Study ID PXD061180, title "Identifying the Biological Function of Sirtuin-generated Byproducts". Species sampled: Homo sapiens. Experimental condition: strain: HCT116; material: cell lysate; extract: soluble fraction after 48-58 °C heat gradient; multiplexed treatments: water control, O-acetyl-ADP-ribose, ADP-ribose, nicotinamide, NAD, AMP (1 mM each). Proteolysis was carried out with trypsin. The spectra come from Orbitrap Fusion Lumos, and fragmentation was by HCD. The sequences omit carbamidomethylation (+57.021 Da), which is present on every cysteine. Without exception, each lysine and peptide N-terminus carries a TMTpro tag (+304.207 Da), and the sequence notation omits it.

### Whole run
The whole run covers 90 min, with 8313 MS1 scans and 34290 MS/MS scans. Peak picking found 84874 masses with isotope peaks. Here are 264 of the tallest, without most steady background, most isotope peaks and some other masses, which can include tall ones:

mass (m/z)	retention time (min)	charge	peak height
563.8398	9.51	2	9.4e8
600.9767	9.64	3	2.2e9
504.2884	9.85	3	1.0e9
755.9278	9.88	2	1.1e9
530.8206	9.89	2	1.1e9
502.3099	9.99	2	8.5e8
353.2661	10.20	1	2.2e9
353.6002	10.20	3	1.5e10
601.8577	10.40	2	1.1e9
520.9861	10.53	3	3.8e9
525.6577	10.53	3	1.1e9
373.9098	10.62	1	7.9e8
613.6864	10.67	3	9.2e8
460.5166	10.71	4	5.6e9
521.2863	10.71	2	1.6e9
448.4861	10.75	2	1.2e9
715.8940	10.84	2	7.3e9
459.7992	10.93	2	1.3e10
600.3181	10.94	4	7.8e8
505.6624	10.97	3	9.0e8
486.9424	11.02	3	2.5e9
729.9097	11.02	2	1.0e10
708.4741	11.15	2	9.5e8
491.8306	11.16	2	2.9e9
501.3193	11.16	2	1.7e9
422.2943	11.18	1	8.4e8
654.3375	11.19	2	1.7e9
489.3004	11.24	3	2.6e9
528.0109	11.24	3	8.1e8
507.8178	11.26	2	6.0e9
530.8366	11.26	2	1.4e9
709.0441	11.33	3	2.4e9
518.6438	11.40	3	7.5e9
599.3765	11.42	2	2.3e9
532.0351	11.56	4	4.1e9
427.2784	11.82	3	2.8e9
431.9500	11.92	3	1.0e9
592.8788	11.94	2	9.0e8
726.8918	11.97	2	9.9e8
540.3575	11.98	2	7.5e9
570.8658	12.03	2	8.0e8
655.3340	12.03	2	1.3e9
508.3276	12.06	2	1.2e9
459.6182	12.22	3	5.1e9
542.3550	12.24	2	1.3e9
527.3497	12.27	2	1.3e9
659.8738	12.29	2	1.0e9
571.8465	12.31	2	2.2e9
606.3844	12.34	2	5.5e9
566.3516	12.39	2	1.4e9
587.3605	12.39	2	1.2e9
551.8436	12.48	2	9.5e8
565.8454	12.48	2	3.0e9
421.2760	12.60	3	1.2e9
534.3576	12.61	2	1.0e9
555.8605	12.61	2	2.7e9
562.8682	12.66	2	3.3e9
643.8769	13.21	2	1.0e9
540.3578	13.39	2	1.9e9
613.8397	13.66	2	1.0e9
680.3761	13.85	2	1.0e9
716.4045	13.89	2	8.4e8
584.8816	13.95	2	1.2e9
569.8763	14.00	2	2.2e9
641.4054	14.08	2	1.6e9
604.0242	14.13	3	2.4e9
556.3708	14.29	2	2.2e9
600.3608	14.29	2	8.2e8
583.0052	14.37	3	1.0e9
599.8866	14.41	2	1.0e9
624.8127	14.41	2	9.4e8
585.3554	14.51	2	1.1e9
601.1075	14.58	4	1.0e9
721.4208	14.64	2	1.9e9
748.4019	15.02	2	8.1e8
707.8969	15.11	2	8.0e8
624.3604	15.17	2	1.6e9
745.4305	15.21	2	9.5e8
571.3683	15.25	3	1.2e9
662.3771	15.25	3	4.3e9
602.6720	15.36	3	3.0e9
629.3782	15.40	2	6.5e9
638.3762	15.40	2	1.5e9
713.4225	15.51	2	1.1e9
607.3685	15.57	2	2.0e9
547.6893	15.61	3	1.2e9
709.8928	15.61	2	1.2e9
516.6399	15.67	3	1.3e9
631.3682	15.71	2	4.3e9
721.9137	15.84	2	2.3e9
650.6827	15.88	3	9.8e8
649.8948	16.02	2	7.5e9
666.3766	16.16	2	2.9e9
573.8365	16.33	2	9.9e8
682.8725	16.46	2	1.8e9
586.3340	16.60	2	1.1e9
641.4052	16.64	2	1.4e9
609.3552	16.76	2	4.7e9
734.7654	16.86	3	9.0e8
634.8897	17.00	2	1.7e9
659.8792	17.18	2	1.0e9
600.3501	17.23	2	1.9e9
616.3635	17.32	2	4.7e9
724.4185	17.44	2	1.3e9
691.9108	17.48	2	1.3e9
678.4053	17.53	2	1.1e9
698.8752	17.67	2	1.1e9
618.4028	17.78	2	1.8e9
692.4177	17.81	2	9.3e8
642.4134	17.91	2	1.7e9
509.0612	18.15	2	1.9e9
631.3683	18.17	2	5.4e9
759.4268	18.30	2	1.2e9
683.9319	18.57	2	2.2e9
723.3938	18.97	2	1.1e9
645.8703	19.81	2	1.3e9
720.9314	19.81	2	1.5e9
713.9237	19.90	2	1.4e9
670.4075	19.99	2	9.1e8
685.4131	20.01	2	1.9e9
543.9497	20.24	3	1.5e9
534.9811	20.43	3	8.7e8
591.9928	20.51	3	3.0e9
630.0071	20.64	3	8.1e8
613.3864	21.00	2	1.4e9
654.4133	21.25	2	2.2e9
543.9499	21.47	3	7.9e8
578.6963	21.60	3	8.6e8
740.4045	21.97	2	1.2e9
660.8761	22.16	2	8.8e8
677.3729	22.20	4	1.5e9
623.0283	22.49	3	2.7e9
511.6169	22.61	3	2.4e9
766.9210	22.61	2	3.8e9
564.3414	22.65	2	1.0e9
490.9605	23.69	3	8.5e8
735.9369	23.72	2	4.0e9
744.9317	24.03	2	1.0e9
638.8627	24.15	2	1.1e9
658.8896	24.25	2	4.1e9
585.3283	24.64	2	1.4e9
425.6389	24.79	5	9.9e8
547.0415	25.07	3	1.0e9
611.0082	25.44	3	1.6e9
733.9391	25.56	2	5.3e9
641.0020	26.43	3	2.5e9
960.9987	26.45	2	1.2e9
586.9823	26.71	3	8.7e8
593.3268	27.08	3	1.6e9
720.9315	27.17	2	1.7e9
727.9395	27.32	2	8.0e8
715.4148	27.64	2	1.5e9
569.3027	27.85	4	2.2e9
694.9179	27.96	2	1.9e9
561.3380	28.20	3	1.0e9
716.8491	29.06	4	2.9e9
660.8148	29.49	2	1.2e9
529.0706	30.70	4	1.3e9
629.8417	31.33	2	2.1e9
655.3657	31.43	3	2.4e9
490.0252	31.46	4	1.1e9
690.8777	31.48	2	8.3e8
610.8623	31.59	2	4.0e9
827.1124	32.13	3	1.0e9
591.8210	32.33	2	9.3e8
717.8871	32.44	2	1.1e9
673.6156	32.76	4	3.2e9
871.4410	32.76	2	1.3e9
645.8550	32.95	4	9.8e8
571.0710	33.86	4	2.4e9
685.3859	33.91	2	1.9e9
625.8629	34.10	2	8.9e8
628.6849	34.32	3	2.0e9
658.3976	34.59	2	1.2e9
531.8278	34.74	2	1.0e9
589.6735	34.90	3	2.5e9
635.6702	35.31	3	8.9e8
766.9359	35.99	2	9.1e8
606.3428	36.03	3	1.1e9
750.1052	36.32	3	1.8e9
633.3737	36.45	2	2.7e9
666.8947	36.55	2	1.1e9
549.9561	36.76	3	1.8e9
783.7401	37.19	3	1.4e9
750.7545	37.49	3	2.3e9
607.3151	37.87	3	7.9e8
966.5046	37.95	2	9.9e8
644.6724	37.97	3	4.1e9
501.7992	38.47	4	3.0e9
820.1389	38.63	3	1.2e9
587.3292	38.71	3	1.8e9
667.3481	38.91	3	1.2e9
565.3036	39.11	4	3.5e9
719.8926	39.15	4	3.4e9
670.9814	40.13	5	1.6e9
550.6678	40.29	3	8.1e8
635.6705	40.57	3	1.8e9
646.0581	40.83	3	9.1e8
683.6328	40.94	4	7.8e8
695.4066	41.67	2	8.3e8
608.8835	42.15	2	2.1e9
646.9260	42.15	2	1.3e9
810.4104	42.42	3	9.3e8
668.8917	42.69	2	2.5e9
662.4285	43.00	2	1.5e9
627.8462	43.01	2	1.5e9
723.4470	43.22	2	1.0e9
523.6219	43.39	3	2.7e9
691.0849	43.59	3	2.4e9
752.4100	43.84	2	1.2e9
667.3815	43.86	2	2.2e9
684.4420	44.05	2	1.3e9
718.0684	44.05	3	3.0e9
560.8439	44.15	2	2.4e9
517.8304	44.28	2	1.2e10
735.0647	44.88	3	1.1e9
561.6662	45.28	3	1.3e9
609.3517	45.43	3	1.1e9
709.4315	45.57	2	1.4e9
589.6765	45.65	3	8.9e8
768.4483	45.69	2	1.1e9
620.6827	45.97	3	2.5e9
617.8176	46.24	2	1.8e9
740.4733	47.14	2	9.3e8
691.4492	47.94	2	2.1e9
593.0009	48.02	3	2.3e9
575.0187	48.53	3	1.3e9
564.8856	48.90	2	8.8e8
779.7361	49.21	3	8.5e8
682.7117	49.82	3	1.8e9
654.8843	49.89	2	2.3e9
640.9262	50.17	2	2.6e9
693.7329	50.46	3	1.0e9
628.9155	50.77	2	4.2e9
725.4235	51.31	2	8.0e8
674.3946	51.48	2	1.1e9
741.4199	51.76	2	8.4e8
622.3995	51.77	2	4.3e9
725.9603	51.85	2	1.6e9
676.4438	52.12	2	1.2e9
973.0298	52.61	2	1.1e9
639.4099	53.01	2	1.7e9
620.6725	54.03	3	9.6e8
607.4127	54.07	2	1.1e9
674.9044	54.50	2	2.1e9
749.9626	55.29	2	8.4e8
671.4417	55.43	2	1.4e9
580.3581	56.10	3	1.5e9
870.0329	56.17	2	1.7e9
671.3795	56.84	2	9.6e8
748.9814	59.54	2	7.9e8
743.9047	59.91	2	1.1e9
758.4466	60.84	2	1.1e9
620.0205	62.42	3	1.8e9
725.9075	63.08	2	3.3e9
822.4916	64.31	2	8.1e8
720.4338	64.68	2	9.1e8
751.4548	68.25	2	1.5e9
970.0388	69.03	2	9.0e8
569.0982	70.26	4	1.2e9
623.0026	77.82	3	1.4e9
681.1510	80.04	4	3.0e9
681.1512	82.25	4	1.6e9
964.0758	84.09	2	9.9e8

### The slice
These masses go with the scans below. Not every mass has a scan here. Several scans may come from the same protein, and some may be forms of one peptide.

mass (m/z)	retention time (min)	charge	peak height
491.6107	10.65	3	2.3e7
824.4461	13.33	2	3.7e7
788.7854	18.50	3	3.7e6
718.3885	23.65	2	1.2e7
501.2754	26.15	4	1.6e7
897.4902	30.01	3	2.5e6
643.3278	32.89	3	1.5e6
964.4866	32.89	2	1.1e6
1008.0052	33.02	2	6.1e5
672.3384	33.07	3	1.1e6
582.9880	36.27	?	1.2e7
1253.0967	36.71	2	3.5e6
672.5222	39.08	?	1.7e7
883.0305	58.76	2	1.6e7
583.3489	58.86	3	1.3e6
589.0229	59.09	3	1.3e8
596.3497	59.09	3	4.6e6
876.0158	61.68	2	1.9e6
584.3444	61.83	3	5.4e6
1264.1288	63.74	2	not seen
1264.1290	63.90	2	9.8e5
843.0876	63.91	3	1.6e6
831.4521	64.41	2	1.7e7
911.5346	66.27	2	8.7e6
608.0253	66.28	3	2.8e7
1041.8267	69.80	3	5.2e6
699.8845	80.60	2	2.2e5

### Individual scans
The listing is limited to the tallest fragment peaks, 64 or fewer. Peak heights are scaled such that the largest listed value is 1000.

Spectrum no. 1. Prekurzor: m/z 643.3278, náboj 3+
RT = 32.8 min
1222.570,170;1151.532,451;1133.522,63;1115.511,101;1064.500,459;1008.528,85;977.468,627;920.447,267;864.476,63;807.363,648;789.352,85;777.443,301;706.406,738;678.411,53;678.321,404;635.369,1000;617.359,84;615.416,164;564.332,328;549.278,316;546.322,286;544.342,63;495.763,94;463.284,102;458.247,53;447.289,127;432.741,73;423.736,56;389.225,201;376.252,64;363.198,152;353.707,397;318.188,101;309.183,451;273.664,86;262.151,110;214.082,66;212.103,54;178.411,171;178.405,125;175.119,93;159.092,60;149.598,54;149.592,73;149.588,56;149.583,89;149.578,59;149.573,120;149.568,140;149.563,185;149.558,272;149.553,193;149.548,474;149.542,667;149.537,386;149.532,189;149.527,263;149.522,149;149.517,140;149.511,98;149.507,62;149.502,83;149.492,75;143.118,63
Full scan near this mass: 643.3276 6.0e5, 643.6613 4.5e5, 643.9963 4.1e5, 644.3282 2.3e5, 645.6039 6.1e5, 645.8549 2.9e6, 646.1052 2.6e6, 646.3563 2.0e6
Proposed peptides: {"SATAAASSGLEEWTSR": "99%"}
Explained peaks: 635.369: b4; 706.406: b5; 807.363: y6; 977.468: y8; 1064.500: y9; 1151.532: y10; 678.321: y5; 564.332: b3; 549.278: y4; 777.443: b6; 546.322: b3-H2O; 920.447: y7; 1222.570: y11; 363.198: y3; 262.151: y2; 463.284: b2; 175.119: y1; 789.352: y6-H2O; 1008.528: b9; 617.359: b4-H2O; 864.476: b7; 1133.522: y10-H2O; 159.092: imm(W); 678.411: a5

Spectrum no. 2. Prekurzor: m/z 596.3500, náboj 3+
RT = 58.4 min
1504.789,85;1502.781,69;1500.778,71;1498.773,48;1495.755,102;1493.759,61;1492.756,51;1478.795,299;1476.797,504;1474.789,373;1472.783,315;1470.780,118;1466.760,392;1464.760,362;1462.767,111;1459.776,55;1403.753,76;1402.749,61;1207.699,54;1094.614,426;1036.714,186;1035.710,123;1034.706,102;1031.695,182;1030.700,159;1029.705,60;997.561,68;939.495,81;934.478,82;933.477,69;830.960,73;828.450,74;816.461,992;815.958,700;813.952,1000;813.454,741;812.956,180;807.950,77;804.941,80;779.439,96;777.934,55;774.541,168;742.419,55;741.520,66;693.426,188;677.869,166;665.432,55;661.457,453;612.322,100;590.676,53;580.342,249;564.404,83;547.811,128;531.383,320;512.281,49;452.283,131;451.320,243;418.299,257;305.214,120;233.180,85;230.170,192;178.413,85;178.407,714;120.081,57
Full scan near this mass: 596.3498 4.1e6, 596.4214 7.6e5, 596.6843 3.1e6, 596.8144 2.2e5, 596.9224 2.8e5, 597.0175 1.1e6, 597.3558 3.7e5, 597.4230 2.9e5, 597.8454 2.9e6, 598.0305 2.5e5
Proposed peptides: {"FQIPPNAELK plus a sodium ion in place of a proton (+21.982 Da), site not determined": "40%"}
Explained peaks: 1094.614: y7; 580.342: b2; 451.320: y1; 693.426: b3; 452.283: b1; 547.811: y7++; 305.214: whole tag; 564.404: y2; 997.561: y6; 120.081: imm(F); 665.432: a3; 1207.699: y8; 590.676: parent-NH3+++

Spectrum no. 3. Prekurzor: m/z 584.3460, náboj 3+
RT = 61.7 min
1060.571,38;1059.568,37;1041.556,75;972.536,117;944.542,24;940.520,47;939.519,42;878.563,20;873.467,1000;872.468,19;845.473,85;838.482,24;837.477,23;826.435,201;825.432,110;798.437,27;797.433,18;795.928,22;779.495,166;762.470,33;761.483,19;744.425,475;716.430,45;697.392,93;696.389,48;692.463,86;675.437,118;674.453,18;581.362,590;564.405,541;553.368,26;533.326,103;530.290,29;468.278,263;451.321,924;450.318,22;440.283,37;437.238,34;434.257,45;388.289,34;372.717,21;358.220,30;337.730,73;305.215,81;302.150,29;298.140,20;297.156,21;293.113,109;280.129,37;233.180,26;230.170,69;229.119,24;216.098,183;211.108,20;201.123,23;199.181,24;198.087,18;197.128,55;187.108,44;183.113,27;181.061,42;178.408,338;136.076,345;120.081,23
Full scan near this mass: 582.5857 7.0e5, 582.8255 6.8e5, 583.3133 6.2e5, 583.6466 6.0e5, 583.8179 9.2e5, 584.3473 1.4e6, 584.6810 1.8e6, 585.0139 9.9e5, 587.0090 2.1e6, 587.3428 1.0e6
Proposed peptides: {"YLYEVSQLK": "99%"}
Explained peaks: 873.467: b4; 451.321: y1; 581.362: b2; 564.405: y2; 744.425: b3; 136.076: imm(Y); 468.278: b1; 216.098: internal-SQ; 779.495: y4; 675.437: y3-NH3; 972.536: b5; 293.113: internal-YE; 692.463: y3; 845.473: a4; 305.215: whole tag; 1041.556: b6-H2O; 716.430: a3; 187.108: internal-VS; 1060.571: b6 iso1; 440.283: a1; 1059.568: b6; 762.470: y4-NH3; 553.368: a2; 944.542: a5; 229.119: internal-EV; 201.123: internal-EV-CO; 878.563: y5; 211.108: internal-EV-H2O; 761.483: y4-H2O; 198.087: internal-SQ-H2O; 674.453: y3-H2O

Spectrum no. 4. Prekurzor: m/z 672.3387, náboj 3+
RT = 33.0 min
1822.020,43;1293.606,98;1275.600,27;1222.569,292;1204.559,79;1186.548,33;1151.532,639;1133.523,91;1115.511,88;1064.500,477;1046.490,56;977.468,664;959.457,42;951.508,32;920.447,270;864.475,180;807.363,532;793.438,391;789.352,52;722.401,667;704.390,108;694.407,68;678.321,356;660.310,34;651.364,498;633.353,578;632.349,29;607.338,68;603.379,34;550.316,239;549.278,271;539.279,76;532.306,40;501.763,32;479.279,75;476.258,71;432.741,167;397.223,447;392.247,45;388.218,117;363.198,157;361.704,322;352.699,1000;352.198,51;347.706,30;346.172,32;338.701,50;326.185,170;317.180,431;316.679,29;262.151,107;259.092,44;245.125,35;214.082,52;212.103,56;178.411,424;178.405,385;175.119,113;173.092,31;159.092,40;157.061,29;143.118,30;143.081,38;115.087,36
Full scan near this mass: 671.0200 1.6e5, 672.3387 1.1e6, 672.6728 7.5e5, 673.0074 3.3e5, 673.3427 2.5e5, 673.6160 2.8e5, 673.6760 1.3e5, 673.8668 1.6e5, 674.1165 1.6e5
Compared with scan 1, this peptide measures about 87.03 Da heavier. Recurring here: that scan's y4, y5, y6, y7, y8, y9, y10 and y11. Moved by the same mass: that scan's b2 to 550.316 (b3 here), b3 to 651.364 (b4 here), b4 to 722.401 (b5 here), b5 to 793.438 (b6 here), b6 to 864.475 (b7 here).
Proposed peptides: {"SSATAAASSGLEEWTSR": "99%"}
Explained peaks: 722.401: b5; 977.468: y8; 1151.532: y10; 633.353: b4-H2O; 807.363: y6; 651.364: b4; 1064.500: y9; 793.438: b6; 678.321: y5; 1222.569: y11; 549.278: y4; 920.447: y7; 550.316: b3; 864.475: b7; 363.198: y3; 175.119: y1; 704.390: b5-H2O; 262.151: y2; 1293.606: y12; 1133.523: y10-H2O; 1204.559: y11-H2O; 479.279: b2; 694.407: a5; 1046.490: y9-H2O; 789.352: y6-H2O; 392.247: b1; 259.092: internal-EE; 959.457: y8-H2O; 159.092: imm(W); 532.306: b3-H2O; 143.081: internal-AA; 115.087: internal-AA-CO; 245.125: y2-NH3; 660.310: y5-H2O; 346.172: y3-NH3; 951.508: b8; 173.092: internal-AT; 1275.600: y12-H2O

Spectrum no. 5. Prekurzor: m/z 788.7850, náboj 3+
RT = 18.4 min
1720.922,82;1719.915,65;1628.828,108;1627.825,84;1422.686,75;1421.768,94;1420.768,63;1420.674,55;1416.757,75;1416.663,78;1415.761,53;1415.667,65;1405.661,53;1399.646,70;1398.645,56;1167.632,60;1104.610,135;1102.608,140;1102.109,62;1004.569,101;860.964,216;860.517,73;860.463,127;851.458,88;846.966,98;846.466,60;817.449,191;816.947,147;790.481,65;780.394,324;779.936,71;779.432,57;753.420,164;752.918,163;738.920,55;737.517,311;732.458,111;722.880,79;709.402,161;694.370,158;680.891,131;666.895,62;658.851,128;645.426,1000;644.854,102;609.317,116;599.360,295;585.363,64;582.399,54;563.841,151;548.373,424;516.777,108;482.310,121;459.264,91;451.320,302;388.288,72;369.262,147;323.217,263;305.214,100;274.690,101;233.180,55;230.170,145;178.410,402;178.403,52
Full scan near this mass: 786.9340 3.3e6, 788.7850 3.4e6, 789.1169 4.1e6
Proposed peptides: {"KPEYAYGSAGSPPK": "99%"}
Explained peaks: 645.426: y3; 548.373: y2; 737.517: b1; 451.320: y1; 599.360: b5++; 323.217: y3++; 860.964: b11++ iso1; 817.449: b10++ iso1; 753.420: b8++ iso1; 752.918: b8++; 709.402: b7++; 563.841: b4++; 369.262: b1++; 816.947: b10++; 680.891: b6++; 860.463: b11++; 482.310: b3++; 732.458: y4; 1628.828: y13 iso1; 1004.569: y8; 274.690: y2++; 305.214: whole tag; 851.458: b11-H2O++; 1627.825: y13; 1720.922: b11 iso1; 860.517: y6; 779.936: b9-H2O++ iso1; 1719.915: b11; 1167.632: y9; 779.432: b9-H2O++

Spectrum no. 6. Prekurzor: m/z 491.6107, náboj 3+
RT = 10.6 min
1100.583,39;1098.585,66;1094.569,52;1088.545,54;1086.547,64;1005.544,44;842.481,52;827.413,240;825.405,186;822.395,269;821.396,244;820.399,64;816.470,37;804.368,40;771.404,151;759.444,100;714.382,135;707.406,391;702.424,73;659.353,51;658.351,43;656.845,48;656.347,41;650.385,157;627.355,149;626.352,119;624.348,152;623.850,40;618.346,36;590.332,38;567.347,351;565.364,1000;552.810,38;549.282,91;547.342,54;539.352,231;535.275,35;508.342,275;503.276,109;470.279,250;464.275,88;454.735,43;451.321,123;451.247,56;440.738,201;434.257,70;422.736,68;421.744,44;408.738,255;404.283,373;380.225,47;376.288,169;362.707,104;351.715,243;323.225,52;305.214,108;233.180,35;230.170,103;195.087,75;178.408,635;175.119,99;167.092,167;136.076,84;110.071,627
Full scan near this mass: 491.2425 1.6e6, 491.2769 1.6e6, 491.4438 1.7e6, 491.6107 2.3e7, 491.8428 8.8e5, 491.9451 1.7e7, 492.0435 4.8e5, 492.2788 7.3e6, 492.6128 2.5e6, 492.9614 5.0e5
Proposed peptides: {"VYM[+15.9949]GHGGK": "99%"}
Explained peaks: 565.364: y3; 110.071: imm(H); 707.406: b4-CH4SO; 404.283: b1; 567.347: b2; 508.342: y2; 470.279: parent-CH4SO+++; 351.715: y4++; 539.352: a2; 376.288: a1; 167.092: internal-GH-CO; 650.385: b3-CH4SO; 771.404: b4; 714.382: b3; 451.321: y1; 503.276: y7-CH4SO++; 305.214: whole tag; 759.444: y5; 136.076: imm(Y); 195.087: internal-GH; 702.424: y4; 842.481: y6-CH4SO; 380.225: y5++; 1005.544: y7-CH4SO; 454.735: b5++; 535.275: y7++

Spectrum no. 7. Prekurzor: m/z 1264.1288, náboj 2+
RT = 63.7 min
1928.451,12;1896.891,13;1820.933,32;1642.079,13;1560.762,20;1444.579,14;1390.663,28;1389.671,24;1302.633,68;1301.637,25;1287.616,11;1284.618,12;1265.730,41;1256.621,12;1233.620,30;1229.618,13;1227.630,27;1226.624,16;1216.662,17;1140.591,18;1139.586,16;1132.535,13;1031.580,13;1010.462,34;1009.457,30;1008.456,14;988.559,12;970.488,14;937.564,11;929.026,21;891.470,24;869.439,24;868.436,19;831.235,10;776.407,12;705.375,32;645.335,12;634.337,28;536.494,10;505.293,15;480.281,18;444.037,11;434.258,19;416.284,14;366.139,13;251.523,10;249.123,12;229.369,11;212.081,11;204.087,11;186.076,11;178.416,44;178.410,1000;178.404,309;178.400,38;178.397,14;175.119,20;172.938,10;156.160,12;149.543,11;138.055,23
Proposed peptides: {"EAEAYTGLSPPVPSFNCEVR": "90%"}
Explained peaks: 705.375: b4; 634.337: b3; 1301.637: y11; 175.119: y1; 434.258: b1; 868.436: b5; 1140.591: b8 iso1; 1139.586: b8; 1226.624: b9; 505.293: b2; 1008.456: y8

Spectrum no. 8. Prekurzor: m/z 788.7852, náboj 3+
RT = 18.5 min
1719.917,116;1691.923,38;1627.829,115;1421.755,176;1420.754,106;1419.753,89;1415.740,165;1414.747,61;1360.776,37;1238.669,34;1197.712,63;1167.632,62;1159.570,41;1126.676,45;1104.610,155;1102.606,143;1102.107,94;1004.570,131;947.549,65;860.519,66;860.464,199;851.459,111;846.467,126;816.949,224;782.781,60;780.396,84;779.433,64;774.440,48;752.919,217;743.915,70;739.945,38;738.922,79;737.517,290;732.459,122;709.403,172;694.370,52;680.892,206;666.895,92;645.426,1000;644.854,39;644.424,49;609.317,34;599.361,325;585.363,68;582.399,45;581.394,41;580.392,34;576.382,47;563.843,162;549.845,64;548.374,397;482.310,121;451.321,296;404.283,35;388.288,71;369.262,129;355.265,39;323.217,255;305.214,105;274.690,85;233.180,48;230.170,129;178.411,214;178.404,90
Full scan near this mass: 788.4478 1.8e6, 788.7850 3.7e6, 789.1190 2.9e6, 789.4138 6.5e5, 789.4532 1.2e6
The same precursor as scan 5 and at about the same time. Shared peaks include scan 5's y2++, y3, y3++, y4, y6, y8, y9 and y13.
Proposed peptides: {"KPEYAYGSAGSPPK": "99%"}
Explained peaks: 645.426: y3; 548.374: y2; 599.361: b5++; 451.321: y1; 737.517: b1; 323.217: y3++; 816.949: b10++; 752.919: b8++; 680.892: b6++; 860.464: b11++; 709.403: b7++; 563.843: b4++; 1004.570: y8; 369.262: b1++; 732.459: y4; 482.310: b3++; 1719.917: b11; 1627.829: y13; 851.459: b11-H2O++; 305.214: whole tag; 274.690: y2++; 743.915: b8-H2O++; 860.519: y6; 947.549: y7; 779.433: b9-H2O++; 1197.712: b5; 1167.632: y9; 782.781: parent-H2O+++; 1126.676: b4; 1691.923: a11; 1360.776: b6; 1238.669: y10

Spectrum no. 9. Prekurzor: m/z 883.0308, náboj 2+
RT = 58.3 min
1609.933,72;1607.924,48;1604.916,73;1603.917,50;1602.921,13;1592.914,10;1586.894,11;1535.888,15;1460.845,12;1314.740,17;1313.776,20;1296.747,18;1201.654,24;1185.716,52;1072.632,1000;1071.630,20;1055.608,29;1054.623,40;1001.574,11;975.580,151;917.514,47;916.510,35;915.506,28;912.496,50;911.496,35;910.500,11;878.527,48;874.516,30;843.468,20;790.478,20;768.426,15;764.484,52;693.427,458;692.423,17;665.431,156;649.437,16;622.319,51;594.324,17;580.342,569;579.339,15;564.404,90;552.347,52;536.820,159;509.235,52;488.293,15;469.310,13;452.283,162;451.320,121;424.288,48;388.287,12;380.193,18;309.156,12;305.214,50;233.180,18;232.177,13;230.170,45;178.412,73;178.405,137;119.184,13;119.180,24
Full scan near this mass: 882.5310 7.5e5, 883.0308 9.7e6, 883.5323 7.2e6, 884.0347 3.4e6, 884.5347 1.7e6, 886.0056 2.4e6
Proposed peptides: {"FQIPPNAELK": "99%"}
Explained peaks: 580.342: b2; 693.427: b3; 452.283: b1; 536.820: y7++; 665.431: a3; 975.580: y6; 451.320: y1; 564.404: y2; 552.347: a2; 764.484: y4; 1185.716: y8; 509.235: internal-PPNAE; 622.319: internal-PPNAEL; 305.214: whole tag; 878.527: y5; 424.288: a1; 1054.623: y7-H2O; 874.516: parent-NH3++; 1055.608: y7-NH3; 1201.654: b8; 1313.776: y9; 790.478: b4; 380.193: internal-PPNA; 1314.740: b9; 488.293: y6++; 309.156: internal-PPN; 1001.574: b6

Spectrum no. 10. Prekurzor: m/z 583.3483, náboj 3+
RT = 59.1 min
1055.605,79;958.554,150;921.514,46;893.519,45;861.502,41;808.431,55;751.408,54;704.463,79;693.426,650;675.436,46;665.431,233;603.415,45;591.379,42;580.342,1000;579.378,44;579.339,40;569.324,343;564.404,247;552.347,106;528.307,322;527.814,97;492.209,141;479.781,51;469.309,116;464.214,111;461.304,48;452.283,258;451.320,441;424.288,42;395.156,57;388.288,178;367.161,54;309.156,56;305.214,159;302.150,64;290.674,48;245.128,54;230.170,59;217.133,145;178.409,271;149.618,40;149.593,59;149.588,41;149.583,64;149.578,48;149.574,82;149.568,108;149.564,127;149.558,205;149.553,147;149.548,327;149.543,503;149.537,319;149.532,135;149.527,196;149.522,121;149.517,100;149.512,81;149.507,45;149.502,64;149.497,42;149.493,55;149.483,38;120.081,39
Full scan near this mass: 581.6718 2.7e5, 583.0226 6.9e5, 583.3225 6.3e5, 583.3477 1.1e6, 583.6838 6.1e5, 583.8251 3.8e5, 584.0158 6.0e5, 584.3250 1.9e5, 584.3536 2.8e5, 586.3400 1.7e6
Relative to scan 9, this peptide measures about 17.02 Da lighter. The peaks in common include that scan's b1, b2, b3, y1 and y2. Shifted by that mass, divided by the ion's charge: scan 9's y5 to 861.502, y6 to 958.554, y6++ to 479.781, y7++ to 528.307.
Proposed peptides: {"FQIPPN[-17.0265]AELK": "70%"}
Explained peaks: 580.342: b2; 693.426: b3; 451.320: y1; 528.307: y7++; 452.283: b1; 564.404: y2; 665.431: a3; 305.214: whole tag; 958.554: y6; 492.209: internal-PPN[-17.0265]AE; 552.347: a2; 395.156: internal-PN[-17.0265]AE; 479.781: y6++; 675.436: y3-H2O; 424.288: a1; 861.502: y5; 120.081: imm(F)

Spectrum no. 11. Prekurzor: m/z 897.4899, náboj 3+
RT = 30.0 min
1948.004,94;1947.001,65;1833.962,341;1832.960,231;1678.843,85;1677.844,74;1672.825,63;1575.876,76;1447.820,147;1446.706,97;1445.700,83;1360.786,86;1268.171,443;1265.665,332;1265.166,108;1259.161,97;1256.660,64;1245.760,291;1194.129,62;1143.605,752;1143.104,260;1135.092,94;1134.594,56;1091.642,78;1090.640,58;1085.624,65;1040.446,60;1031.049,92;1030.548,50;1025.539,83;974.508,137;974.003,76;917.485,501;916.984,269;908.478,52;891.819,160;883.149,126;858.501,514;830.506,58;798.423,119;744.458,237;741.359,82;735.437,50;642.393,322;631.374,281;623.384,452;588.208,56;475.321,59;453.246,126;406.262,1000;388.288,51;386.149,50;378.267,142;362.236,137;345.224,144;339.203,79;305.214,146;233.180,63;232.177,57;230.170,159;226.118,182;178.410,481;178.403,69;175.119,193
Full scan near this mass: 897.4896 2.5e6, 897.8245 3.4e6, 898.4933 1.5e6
Proposed peptides: {"TPQLNPCQSDGNKPTVGIR": "99%"}
Explained peaks: 406.262: b1; 858.501: b5; 917.485: y14++ iso1; 623.384: y9++; 1833.962: y14 iso1; 642.393: y6; 1245.760: y9; 631.374: b3; 916.984: y14++; 1143.104: y18++; 744.458: b4; 1832.960: y14; 175.119: y1; 226.118: internal-PQ; 891.819: parent-NH3+++; 1447.820: y11; 305.214: whole tag; 345.224: y3; 378.267: a1; 974.508: y15++ iso1; 453.246: internal-PQLN; 1446.706: b10 iso1; 1948.004: y15 iso1; 1135.092: y18-NH3++ iso1; 1031.049: y16++ iso1; 1360.786: y10; 1445.700: b10; 339.203: internal-PQL; 1575.876: y12; 974.003: y15++; 1947.001: y15; 475.321: a2; 830.506: a5; 588.208: internal-PCQSD; 1134.594: y18-NH3++; 908.478: y14-NH3++; 386.149: internal-PCQ; 1030.548: y16++

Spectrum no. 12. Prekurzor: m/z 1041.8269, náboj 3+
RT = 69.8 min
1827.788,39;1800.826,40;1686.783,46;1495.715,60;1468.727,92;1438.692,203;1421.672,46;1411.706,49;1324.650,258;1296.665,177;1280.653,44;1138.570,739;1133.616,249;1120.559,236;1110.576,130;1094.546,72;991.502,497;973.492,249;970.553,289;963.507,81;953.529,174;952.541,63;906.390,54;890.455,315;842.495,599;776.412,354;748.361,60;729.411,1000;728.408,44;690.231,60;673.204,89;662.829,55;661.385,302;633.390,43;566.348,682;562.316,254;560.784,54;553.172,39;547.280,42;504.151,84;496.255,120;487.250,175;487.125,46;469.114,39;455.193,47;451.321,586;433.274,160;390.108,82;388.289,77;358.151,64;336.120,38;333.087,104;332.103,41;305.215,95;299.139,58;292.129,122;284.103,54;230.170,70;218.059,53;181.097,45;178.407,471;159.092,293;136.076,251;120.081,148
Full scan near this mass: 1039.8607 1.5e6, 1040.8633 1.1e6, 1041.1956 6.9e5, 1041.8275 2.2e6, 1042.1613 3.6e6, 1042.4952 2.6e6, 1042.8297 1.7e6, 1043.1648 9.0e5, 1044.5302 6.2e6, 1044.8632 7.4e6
Proposed peptides: {"QEVDNTFWNGCGDYYQLYDK": "99%"}
Explained peaks: 729.411: y3; 1138.570: b7; 566.348: y2; 842.495: y4; 451.321: y1; 991.502: b6; 776.412: b4; 890.455: b5; 661.385: b3; 159.092: imm(W); 970.553: y5; 1324.650: b8; 562.316: b2; 136.076: imm(Y); 1133.616: y6; 973.492: b6-H2O; 1120.559: b7-H2O; 1438.692: b9; 953.529: y5-NH3; 433.274: b1; 120.081: imm(F); 1110.576: a7; 292.129: internal-YQ; 333.087: internal-CGD; 305.215: whole tag; 1468.727: y9; 390.108: internal-GCGD; 963.507: a6; 358.151: internal-WNG; 952.541: y5-H2O; 1495.715: b10; 218.059: internal-GC; 1411.706: y8; 455.193: internal-YYQ; 1421.672: b9-NH3; 633.390: a3; 332.103: internal-NGC; 1827.788: b13; 336.120: internal-GDY

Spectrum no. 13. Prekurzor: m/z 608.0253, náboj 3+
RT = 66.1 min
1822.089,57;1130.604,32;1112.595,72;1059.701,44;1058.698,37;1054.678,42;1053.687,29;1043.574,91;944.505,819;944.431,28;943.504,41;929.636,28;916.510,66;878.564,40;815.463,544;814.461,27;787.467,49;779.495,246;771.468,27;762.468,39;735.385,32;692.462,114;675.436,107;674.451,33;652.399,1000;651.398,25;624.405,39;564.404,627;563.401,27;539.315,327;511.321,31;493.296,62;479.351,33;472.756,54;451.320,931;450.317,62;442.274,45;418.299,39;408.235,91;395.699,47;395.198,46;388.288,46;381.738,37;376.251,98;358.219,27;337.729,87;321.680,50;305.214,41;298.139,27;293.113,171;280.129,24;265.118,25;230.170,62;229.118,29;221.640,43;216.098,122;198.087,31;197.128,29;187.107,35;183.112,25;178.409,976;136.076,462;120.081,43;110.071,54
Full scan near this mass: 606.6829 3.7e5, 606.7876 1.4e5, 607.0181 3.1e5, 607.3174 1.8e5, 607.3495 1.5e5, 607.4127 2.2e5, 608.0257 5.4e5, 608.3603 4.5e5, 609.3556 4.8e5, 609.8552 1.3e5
Relative to scan 3, this peptide measures about 71.04 Da heavier. Shared peaks include that scan's y1, y2, y3, y4 and y5. Moved by the same mass: that scan's b1 to 539.315 (b2 here), b2 to 652.399 (b3 here), b3 to 815.463 (b4 here), b4 to 944.505 (b5 here), b5 to 1043.574 (b6 here).
Proposed peptides: {"AYLYEVSQLK": "99%"}
Explained peaks: 652.399: b3; 451.320: y1; 944.505: b5; 564.404: y2; 815.463: b4; 136.076: imm(Y); 539.315: b2; 779.495: y4; 293.113: internal-YE; 216.098: internal-SQ; 692.462: y3; 675.436: y3-NH3; 376.251: b1; 1043.574: b6; 1112.595: b7-H2O; 916.510: a5; 787.467: a4; 305.214: whole tag; 878.564: y5; 624.405: a3; 762.468: y4-NH3; 381.738: y4-NH3++; 187.107: internal-VS; 674.451: y3-H2O; 1130.604: b7; 511.321: a2; 198.087: internal-SQ-H2O; 229.118: internal-EV; 265.118: internal-YE-CO

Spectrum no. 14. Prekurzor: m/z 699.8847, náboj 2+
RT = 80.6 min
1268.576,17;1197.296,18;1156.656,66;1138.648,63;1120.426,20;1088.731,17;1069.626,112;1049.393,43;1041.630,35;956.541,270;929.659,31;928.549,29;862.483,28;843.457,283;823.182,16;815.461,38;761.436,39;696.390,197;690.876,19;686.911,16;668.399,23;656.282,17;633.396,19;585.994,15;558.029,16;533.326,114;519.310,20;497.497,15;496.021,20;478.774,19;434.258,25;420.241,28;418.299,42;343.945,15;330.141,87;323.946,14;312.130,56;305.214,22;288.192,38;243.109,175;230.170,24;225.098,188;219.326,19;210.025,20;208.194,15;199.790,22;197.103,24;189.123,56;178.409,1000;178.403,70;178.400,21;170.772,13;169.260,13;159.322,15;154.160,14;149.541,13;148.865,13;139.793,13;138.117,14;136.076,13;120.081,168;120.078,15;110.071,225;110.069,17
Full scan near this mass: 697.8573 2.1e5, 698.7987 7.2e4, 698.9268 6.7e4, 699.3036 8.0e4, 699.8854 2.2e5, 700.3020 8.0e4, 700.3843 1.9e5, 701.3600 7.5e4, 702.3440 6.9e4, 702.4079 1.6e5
Proposed peptides: {"LDYFLLSHS": "99%"}
Explained peaks: 843.457: b4; 956.541: b5; 110.071: imm(H); 696.390: b3; 225.098: y2-H2O; 243.109: y2; 120.081: imm(F); 533.326: b2; 1069.626: b6; 330.141: y3; 1156.656: b7; 1138.648: b7-H2O; 312.130: y3-H2O; 418.299: b1; 815.461: a4; 1041.630: a6; 928.549: a5; 668.399: a3; 305.214: whole tag; 690.876: parent-H2O++; 136.076: imm(Y)

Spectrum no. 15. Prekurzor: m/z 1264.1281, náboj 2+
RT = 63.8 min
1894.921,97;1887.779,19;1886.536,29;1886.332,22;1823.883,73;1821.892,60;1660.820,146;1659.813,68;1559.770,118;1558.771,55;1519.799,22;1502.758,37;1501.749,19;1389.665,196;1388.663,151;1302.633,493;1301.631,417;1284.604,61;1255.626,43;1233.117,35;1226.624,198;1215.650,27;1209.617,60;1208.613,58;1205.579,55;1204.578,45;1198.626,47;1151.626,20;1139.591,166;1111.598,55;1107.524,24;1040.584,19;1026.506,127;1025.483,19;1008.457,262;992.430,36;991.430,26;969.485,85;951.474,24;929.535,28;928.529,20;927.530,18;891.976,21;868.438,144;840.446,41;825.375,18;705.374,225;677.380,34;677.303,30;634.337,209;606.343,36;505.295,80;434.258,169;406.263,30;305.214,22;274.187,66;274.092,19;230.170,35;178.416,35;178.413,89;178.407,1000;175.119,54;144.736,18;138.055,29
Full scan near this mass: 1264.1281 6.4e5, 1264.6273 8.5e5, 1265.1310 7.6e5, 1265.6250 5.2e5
Same precursor as scan 7 and at about the same time. Recurring here: that scan's b3, b4, b5, b8, b9, y1, y8 and y11.
Proposed peptides: {"EAEAYTGLSPPVPSFNCEVR": "99%"}
Explained peaks: 1302.633: y11 iso1; 1301.631: y11; 1008.457: y8; 705.374: b4; 634.337: b3; 1226.624: b9; 1389.665: y12 iso1; 434.258: b1; 1139.591: b8; 1388.663: y12; 868.438: b5; 1026.506: b7; 969.485: b6; 505.295: b2; 1659.813: y15; 274.187: y2; 1284.604: y11-NH3; 1209.617: b9-H2O iso1; 1208.613: b9-H2O; 1558.771: y14; 1205.579: y10 iso1; 1111.598: a8; 175.119: y1; 1198.626: a9; 1204.578: y10; 840.446: a5; 606.343: a3; 677.380: a4; 677.303: y5; 406.263: a1; 991.430: y8-NH3; 1107.524: y9; 951.474: b6-H2O; 1519.799: b12; 305.214: whole tag; 1501.749: y13

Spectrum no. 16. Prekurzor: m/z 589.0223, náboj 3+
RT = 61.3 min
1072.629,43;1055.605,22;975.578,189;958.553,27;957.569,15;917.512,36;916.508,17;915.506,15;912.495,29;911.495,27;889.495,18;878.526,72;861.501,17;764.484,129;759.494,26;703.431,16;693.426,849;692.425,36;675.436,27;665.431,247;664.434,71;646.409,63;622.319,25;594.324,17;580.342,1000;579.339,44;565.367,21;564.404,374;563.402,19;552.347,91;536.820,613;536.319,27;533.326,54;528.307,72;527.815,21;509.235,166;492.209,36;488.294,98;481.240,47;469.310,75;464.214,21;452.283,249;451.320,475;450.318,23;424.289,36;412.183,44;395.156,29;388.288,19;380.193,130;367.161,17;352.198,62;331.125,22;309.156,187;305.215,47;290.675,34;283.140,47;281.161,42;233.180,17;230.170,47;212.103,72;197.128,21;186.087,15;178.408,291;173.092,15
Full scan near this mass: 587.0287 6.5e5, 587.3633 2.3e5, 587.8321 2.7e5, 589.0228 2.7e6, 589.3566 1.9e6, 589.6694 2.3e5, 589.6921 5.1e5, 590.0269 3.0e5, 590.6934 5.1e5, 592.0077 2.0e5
The same neutral mass as scan 9, at another charge, but 3 min later. The peaks in common include that scan's b3, y1, y2, y4, y5, y6, y6++ and y7++.
Proposed peptides: {"FQIPPNAELK": "99%"}
Explained peaks: 580.342: b2; 693.426: b3; 536.820: y7++; 451.320: y1; 564.404: y2; 452.283: b1; 665.431: a3; 975.578: y6; 309.156: internal-PPN; 509.235: internal-PPNAE; 380.193: internal-PPNA; 764.484: y4; 488.294: y6++; 552.347: a2; 212.103: internal-PN; 878.526: y5; 528.307: y7-NH3++; 283.140: internal-PNA; 305.215: whole tag; 412.183: internal-PNAE; 424.289: a1; 958.553: y6-NH3; 675.436: y3-H2O; 622.319: internal-PPNAEL; 527.815: y7-H2O++; 861.501: y5-NH3; 957.569: y6-H2O; 186.087: internal-NA

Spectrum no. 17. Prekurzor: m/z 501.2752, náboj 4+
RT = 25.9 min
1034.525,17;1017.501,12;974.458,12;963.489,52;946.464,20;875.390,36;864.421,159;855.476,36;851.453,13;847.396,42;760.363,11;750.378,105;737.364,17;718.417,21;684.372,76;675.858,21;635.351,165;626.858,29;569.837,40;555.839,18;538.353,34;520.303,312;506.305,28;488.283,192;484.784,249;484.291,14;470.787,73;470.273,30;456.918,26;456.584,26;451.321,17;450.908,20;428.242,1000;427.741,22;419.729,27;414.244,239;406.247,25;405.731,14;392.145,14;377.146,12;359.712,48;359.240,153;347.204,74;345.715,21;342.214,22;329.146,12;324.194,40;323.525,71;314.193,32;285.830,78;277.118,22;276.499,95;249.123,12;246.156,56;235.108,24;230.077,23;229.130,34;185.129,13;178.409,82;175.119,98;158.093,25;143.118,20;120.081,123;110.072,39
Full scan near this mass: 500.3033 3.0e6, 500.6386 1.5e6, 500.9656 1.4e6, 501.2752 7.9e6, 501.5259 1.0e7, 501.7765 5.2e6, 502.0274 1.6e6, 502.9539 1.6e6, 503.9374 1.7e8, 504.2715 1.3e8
Proposed peptides: {"RGEAHLAVNDFELAR": "99%"}
Explained peaks: 428.242: b5++; 520.303: b7++; 484.784: b6++; 488.283: y4; 635.351: y5; 864.421: y7; 359.240: y3; 120.081: imm(F); 750.378: y6; 175.119: y1; 285.830: b5+++; 684.372: b10++; 347.204: b7+++; 323.525: b6+++; 246.156: y2; 963.489: y8; 359.712: b4++; 847.396: y7-NH3; 569.837: b8++; 324.194: b3++; 110.072: imm(H); 855.476: b5; 229.130: y2-NH3; 470.273: y4-H2O; 626.858: b9++; 419.729: b5-NH3++; 456.918: b10+++ iso1; 456.584: b10+++; 158.093: y1-NH3; 230.077: internal-ND; 342.214: y3-NH3; 277.118: internal-FE; 675.858: b10-NH3++; 718.417: b4; 946.464: y8-NH3; 1034.525: y9; 392.145: internal-DFE; 185.129: internal-LA; 1017.501: y9-NH3; 377.146: internal-NDF; 249.123: internal-FE-CO; 329.146: internal-VND

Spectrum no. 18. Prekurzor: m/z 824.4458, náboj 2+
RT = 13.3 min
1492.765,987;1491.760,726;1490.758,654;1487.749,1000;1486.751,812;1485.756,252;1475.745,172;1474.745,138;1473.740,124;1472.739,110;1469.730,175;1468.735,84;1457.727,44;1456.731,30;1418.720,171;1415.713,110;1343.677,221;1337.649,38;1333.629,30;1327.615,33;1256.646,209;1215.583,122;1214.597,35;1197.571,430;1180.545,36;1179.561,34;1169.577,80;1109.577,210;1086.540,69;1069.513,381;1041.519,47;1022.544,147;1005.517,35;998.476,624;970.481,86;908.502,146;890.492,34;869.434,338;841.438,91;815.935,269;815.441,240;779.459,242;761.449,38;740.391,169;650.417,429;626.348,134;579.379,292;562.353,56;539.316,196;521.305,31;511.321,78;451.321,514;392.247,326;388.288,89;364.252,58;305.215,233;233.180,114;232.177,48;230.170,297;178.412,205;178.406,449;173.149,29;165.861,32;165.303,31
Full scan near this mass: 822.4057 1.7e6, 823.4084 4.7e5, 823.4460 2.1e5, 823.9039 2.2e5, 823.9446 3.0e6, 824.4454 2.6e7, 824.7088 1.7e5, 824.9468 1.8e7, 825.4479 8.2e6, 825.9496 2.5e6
Proposed peptides: {"SFSNEEAQK": "99%"}
Explained peaks: 998.476: b6; 451.321: y1; 1197.571: b8; 650.417: y3; 1069.513: b7; 869.434: b5; 392.247: b1; 579.379: y2; 815.935: parent-NH3++; 779.459: y4; 815.441: parent-H2O++; 305.215: whole tag; 1109.577: y7; 1256.646: y8; 539.316: b2; 740.391: b4; 1022.544: y6; 908.502: y5; 626.348: b3; 841.438: a5; 970.481: a6; 1169.577: a8; 511.321: a2; 364.252: a1; 562.353: y2-NH3; 1041.519: a7; 761.449: y4-H2O; 1180.545: b8-NH3; 1005.517: y6-NH3; 1179.561: b8-H2O; 890.492: y5-H2O; 521.305: b2-H2O

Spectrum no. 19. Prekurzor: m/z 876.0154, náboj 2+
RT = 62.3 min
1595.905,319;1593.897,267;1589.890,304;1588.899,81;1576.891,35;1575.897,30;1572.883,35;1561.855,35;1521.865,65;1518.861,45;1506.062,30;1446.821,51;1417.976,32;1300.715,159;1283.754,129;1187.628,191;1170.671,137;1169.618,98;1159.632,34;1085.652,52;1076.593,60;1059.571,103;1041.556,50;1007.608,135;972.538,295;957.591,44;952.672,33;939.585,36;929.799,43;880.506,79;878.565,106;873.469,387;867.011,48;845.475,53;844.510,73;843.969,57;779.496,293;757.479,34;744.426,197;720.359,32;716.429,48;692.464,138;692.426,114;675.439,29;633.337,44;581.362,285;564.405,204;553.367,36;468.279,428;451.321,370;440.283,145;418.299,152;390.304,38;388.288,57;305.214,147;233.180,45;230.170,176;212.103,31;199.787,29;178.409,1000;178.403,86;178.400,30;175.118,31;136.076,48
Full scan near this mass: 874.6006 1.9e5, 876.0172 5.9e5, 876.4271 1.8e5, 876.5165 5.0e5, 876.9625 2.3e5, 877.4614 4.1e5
Same neutral mass as scan 3, at another charge. Recurring here: that scan's b4, b5, b6, y1, y2, y3, y4 and y5.
Proposed peptides: {"YLYEVSQLK": "99%"}
Explained peaks: 468.279: b1; 873.469: b4; 451.321: y1; 972.538: b5; 779.496: y4; 581.362: b2; 564.405: y2; 744.426: b3; 1187.628: b7; 1300.715: b8; 305.214: whole tag; 440.283: a1; 692.464: y3; 1170.671: y7; 1007.608: y6; 1283.754: y8; 878.565: y5; 1059.571: b6; 1169.618: b7-H2O; 845.475: a4; 1041.556: b6-H2O; 716.429: a3; 867.011: parent-H2O++; 136.076: imm(Y); 553.367: a2; 1159.632: a7; 675.439: y3-NH3

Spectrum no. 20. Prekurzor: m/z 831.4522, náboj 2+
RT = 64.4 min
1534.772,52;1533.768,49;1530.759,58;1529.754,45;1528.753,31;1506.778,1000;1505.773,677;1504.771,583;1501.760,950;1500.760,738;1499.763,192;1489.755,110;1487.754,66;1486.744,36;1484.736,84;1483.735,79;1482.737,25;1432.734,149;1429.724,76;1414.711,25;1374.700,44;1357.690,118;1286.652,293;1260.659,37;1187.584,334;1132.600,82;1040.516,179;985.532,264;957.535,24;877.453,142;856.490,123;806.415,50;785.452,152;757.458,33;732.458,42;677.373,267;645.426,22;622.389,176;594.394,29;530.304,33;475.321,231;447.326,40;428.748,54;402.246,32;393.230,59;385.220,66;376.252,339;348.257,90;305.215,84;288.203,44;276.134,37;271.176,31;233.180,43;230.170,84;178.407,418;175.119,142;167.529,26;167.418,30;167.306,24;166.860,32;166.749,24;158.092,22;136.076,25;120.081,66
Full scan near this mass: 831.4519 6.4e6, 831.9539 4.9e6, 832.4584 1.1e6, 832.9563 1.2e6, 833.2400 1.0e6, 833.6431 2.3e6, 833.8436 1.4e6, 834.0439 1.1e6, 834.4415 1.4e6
Proposed peptides: {"AVFYAEFQNIR": "99%"}
Explained peaks: 376.252: b1; 1187.584: y9; 1286.652: y10; 677.373: y5; 985.532: b6; 475.321: b2; 1040.516: y8; 622.389: b3; 785.452: b4; 877.453: y7; 175.119: y1; 856.490: b5; 348.257: a1; 305.215: whole tag; 1132.600: b7; 120.081: imm(F); 385.220: y3-NH3; 806.415: y6; 288.203: y2; 1374.700: b9; 447.326: a2; 1260.659: b8; 530.304: y4; 757.458: a4; 402.246: y3; 271.176: y2-NH3; 594.394: a3; 136.076: imm(Y); 957.535: a6; 158.092: y1-NH3

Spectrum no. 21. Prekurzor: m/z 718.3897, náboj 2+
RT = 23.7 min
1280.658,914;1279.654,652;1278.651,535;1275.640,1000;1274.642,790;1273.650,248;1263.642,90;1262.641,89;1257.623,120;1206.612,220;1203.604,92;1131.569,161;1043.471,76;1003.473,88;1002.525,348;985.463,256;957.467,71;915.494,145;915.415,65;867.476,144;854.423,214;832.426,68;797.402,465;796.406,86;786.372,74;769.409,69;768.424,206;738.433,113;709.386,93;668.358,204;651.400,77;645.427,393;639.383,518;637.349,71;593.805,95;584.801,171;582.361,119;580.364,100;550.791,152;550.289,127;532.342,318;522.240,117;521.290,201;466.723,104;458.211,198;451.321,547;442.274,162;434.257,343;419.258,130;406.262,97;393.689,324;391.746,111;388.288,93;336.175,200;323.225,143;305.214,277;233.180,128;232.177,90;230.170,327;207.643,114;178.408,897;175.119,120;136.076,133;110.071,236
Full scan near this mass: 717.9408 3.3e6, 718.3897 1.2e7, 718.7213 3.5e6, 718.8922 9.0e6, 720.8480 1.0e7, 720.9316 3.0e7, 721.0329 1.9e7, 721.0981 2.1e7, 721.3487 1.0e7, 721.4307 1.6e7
Proposed peptides: {"ESFEGMK": "99%"}
Explained peaks: 451.321: y1; 639.383: y3; 797.402: b4; 1002.525: y6; 434.257: b1; 305.214: whole tag; 985.463: b6; 854.423: b5; 768.424: y4; 668.358: b3; 521.290: b2; 915.494: y5; 582.361: y2; 406.262: a1; 709.386: parent-H2O++; 957.467: a6; 769.409: a4

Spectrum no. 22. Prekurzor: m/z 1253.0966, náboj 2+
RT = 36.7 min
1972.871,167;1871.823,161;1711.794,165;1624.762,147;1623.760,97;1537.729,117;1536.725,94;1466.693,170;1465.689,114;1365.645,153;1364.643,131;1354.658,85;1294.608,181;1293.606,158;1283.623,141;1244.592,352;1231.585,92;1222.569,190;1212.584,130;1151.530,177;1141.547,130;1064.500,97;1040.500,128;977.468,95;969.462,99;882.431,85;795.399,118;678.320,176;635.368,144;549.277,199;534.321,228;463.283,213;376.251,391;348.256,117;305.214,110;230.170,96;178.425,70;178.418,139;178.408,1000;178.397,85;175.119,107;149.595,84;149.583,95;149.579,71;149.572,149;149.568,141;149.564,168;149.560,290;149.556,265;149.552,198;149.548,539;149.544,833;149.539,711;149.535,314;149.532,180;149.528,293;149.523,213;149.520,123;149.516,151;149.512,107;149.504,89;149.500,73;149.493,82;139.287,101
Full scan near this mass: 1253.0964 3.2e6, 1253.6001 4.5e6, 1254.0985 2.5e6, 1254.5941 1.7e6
Relative to scan 4, the neutral mass is about 490.18 Da heavier. The peaks in common include that scan's y1, y4, y5, y8, y9, y10, y11 and y12. Moved by the same mass: scan 4's b1 to 882.431 (b6 here), b2 to 969.462 (b7 here), b3 to 1040.500 (b8 here), b4 to 1141.547 (b9 here), b5 to 1212.584 (b10 here).
Proposed peptides: {"ASATCSSATAAASSGLEEWTSR": "99%"}
Explained peaks: 376.251: b1; 1244.592: parent-NH3++; 534.321: b3; 463.283: b2; 549.277: y4; 1222.569: y11; 1294.608: y12 iso1; 1151.530: y10; 678.320: y5; 1466.693: y14 iso1; 1293.606: y12; 1365.645: y13 iso1; 1624.762: y16 iso1; 635.368: b4; 1283.623: b11; 1364.643: y13; 1212.584: b10; 1141.547: b9; 1040.500: b8; 795.399: b5; 348.256: a1; 1537.729: y15 iso1; 1465.689: y14; 305.214: whole tag; 175.119: y1; 969.462: b7; 1623.760: y16; 1064.500: y9; 977.468: y8; 1536.725: y15; 882.431: b6; 1354.658: b12

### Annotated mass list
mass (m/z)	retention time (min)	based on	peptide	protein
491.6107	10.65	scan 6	VYM[+15.9949]GHGGK	CNDP2
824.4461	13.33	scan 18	SFSNEEAQK	FKBP4
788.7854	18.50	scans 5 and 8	KPEYAYGSAGSPPK	FKBP4
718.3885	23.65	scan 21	ESFEGMK	TMEM87A
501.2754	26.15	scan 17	RGEAHLAVNDFELAR	FKBP4
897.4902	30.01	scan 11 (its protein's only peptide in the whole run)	TPQLNPCQSDGNKPTVGIR	MED12 (rests on one peptide)
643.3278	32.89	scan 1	SATAAASSGLEEWTSR	OTUD5
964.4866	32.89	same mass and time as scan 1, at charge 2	SATAAASSGLEEWTSR	OTUD5
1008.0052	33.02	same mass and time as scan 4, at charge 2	SSATAAASSGLEEWTSR	OTUD5
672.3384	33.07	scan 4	SSATAAASSGLEEWTSR	OTUD5
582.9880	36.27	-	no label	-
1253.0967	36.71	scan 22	ASATCSSATAAASSGLEEWTSR	OTUD5
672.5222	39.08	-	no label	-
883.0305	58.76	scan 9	FQIPPNAELK	FKBP4
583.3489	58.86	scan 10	FQIPPN[-17.0265]AELK (uncertain)	FKBP4, if the peptide is right
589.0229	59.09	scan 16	FQIPPNAELK	FKBP4
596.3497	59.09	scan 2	FQIPPNAELK with a sodium ion in place of a proton (+21.982 Da) (unlocalised) (only a guess)	FKBP4, if the peptide is right
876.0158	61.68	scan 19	YLYEVSQLK	CNDP2
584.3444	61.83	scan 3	YLYEVSQLK	CNDP2
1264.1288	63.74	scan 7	EAEAYTGLSPPVPSFNCEVR	PJA2
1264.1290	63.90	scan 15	EAEAYTGLSPPVPSFNCEVR	PJA2
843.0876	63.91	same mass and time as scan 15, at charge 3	EAEAYTGLSPPVPSFNCEVR	PJA2
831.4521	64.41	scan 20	AVFYAEFQNIR	TMEM87A
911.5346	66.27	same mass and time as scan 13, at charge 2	AYLYEVSQLK	CNDP2
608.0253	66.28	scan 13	AYLYEVSQLK	CNDP2
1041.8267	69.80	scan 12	QEVDNTFWNGCGDYYQLYDK	PJA2
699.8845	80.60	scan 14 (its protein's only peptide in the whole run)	LDYFLLSHS	APEX1 (rests on one peptide)

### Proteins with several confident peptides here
- Scans 1, 4 and 22: 3 peptides of OTU domain-containing protein 5 (OTUD5, Q96G74). These scans cover residues 430-451 of its 571 residues.
- Scans 3, 6, 13 and 19: 3 peptides of Cytosolic non-specific dipeptidase (CNDP2, Q96KP4). These scans cover residues 376-383 and 465-474 of its 475 residues.
- Scans 5, 8, 9, 16, 17 and 18: 4 peptides of Peptidyl-prolyl cis-trans isomerase FKBP4 (FKBP4, Q02790). These scans cover residues 108-121, 235-244, 305-313 and 359-373 of its 459 residues. Scans 2 and 10 may belong here too.
- Scans 7, 12 and 15: 2 peptides of E3 ubiquitin-protein ligase Praja-2 (PJA2, O43164). These scans cover residues 208-227 and 405-424 of its 708 residues.
- Scans 20 and 21: 2 peptides of Transmembrane protein 87A (TMEM87A, Q8NBN3). These scans cover residues 274-284 and 490-496 of its 555 residues.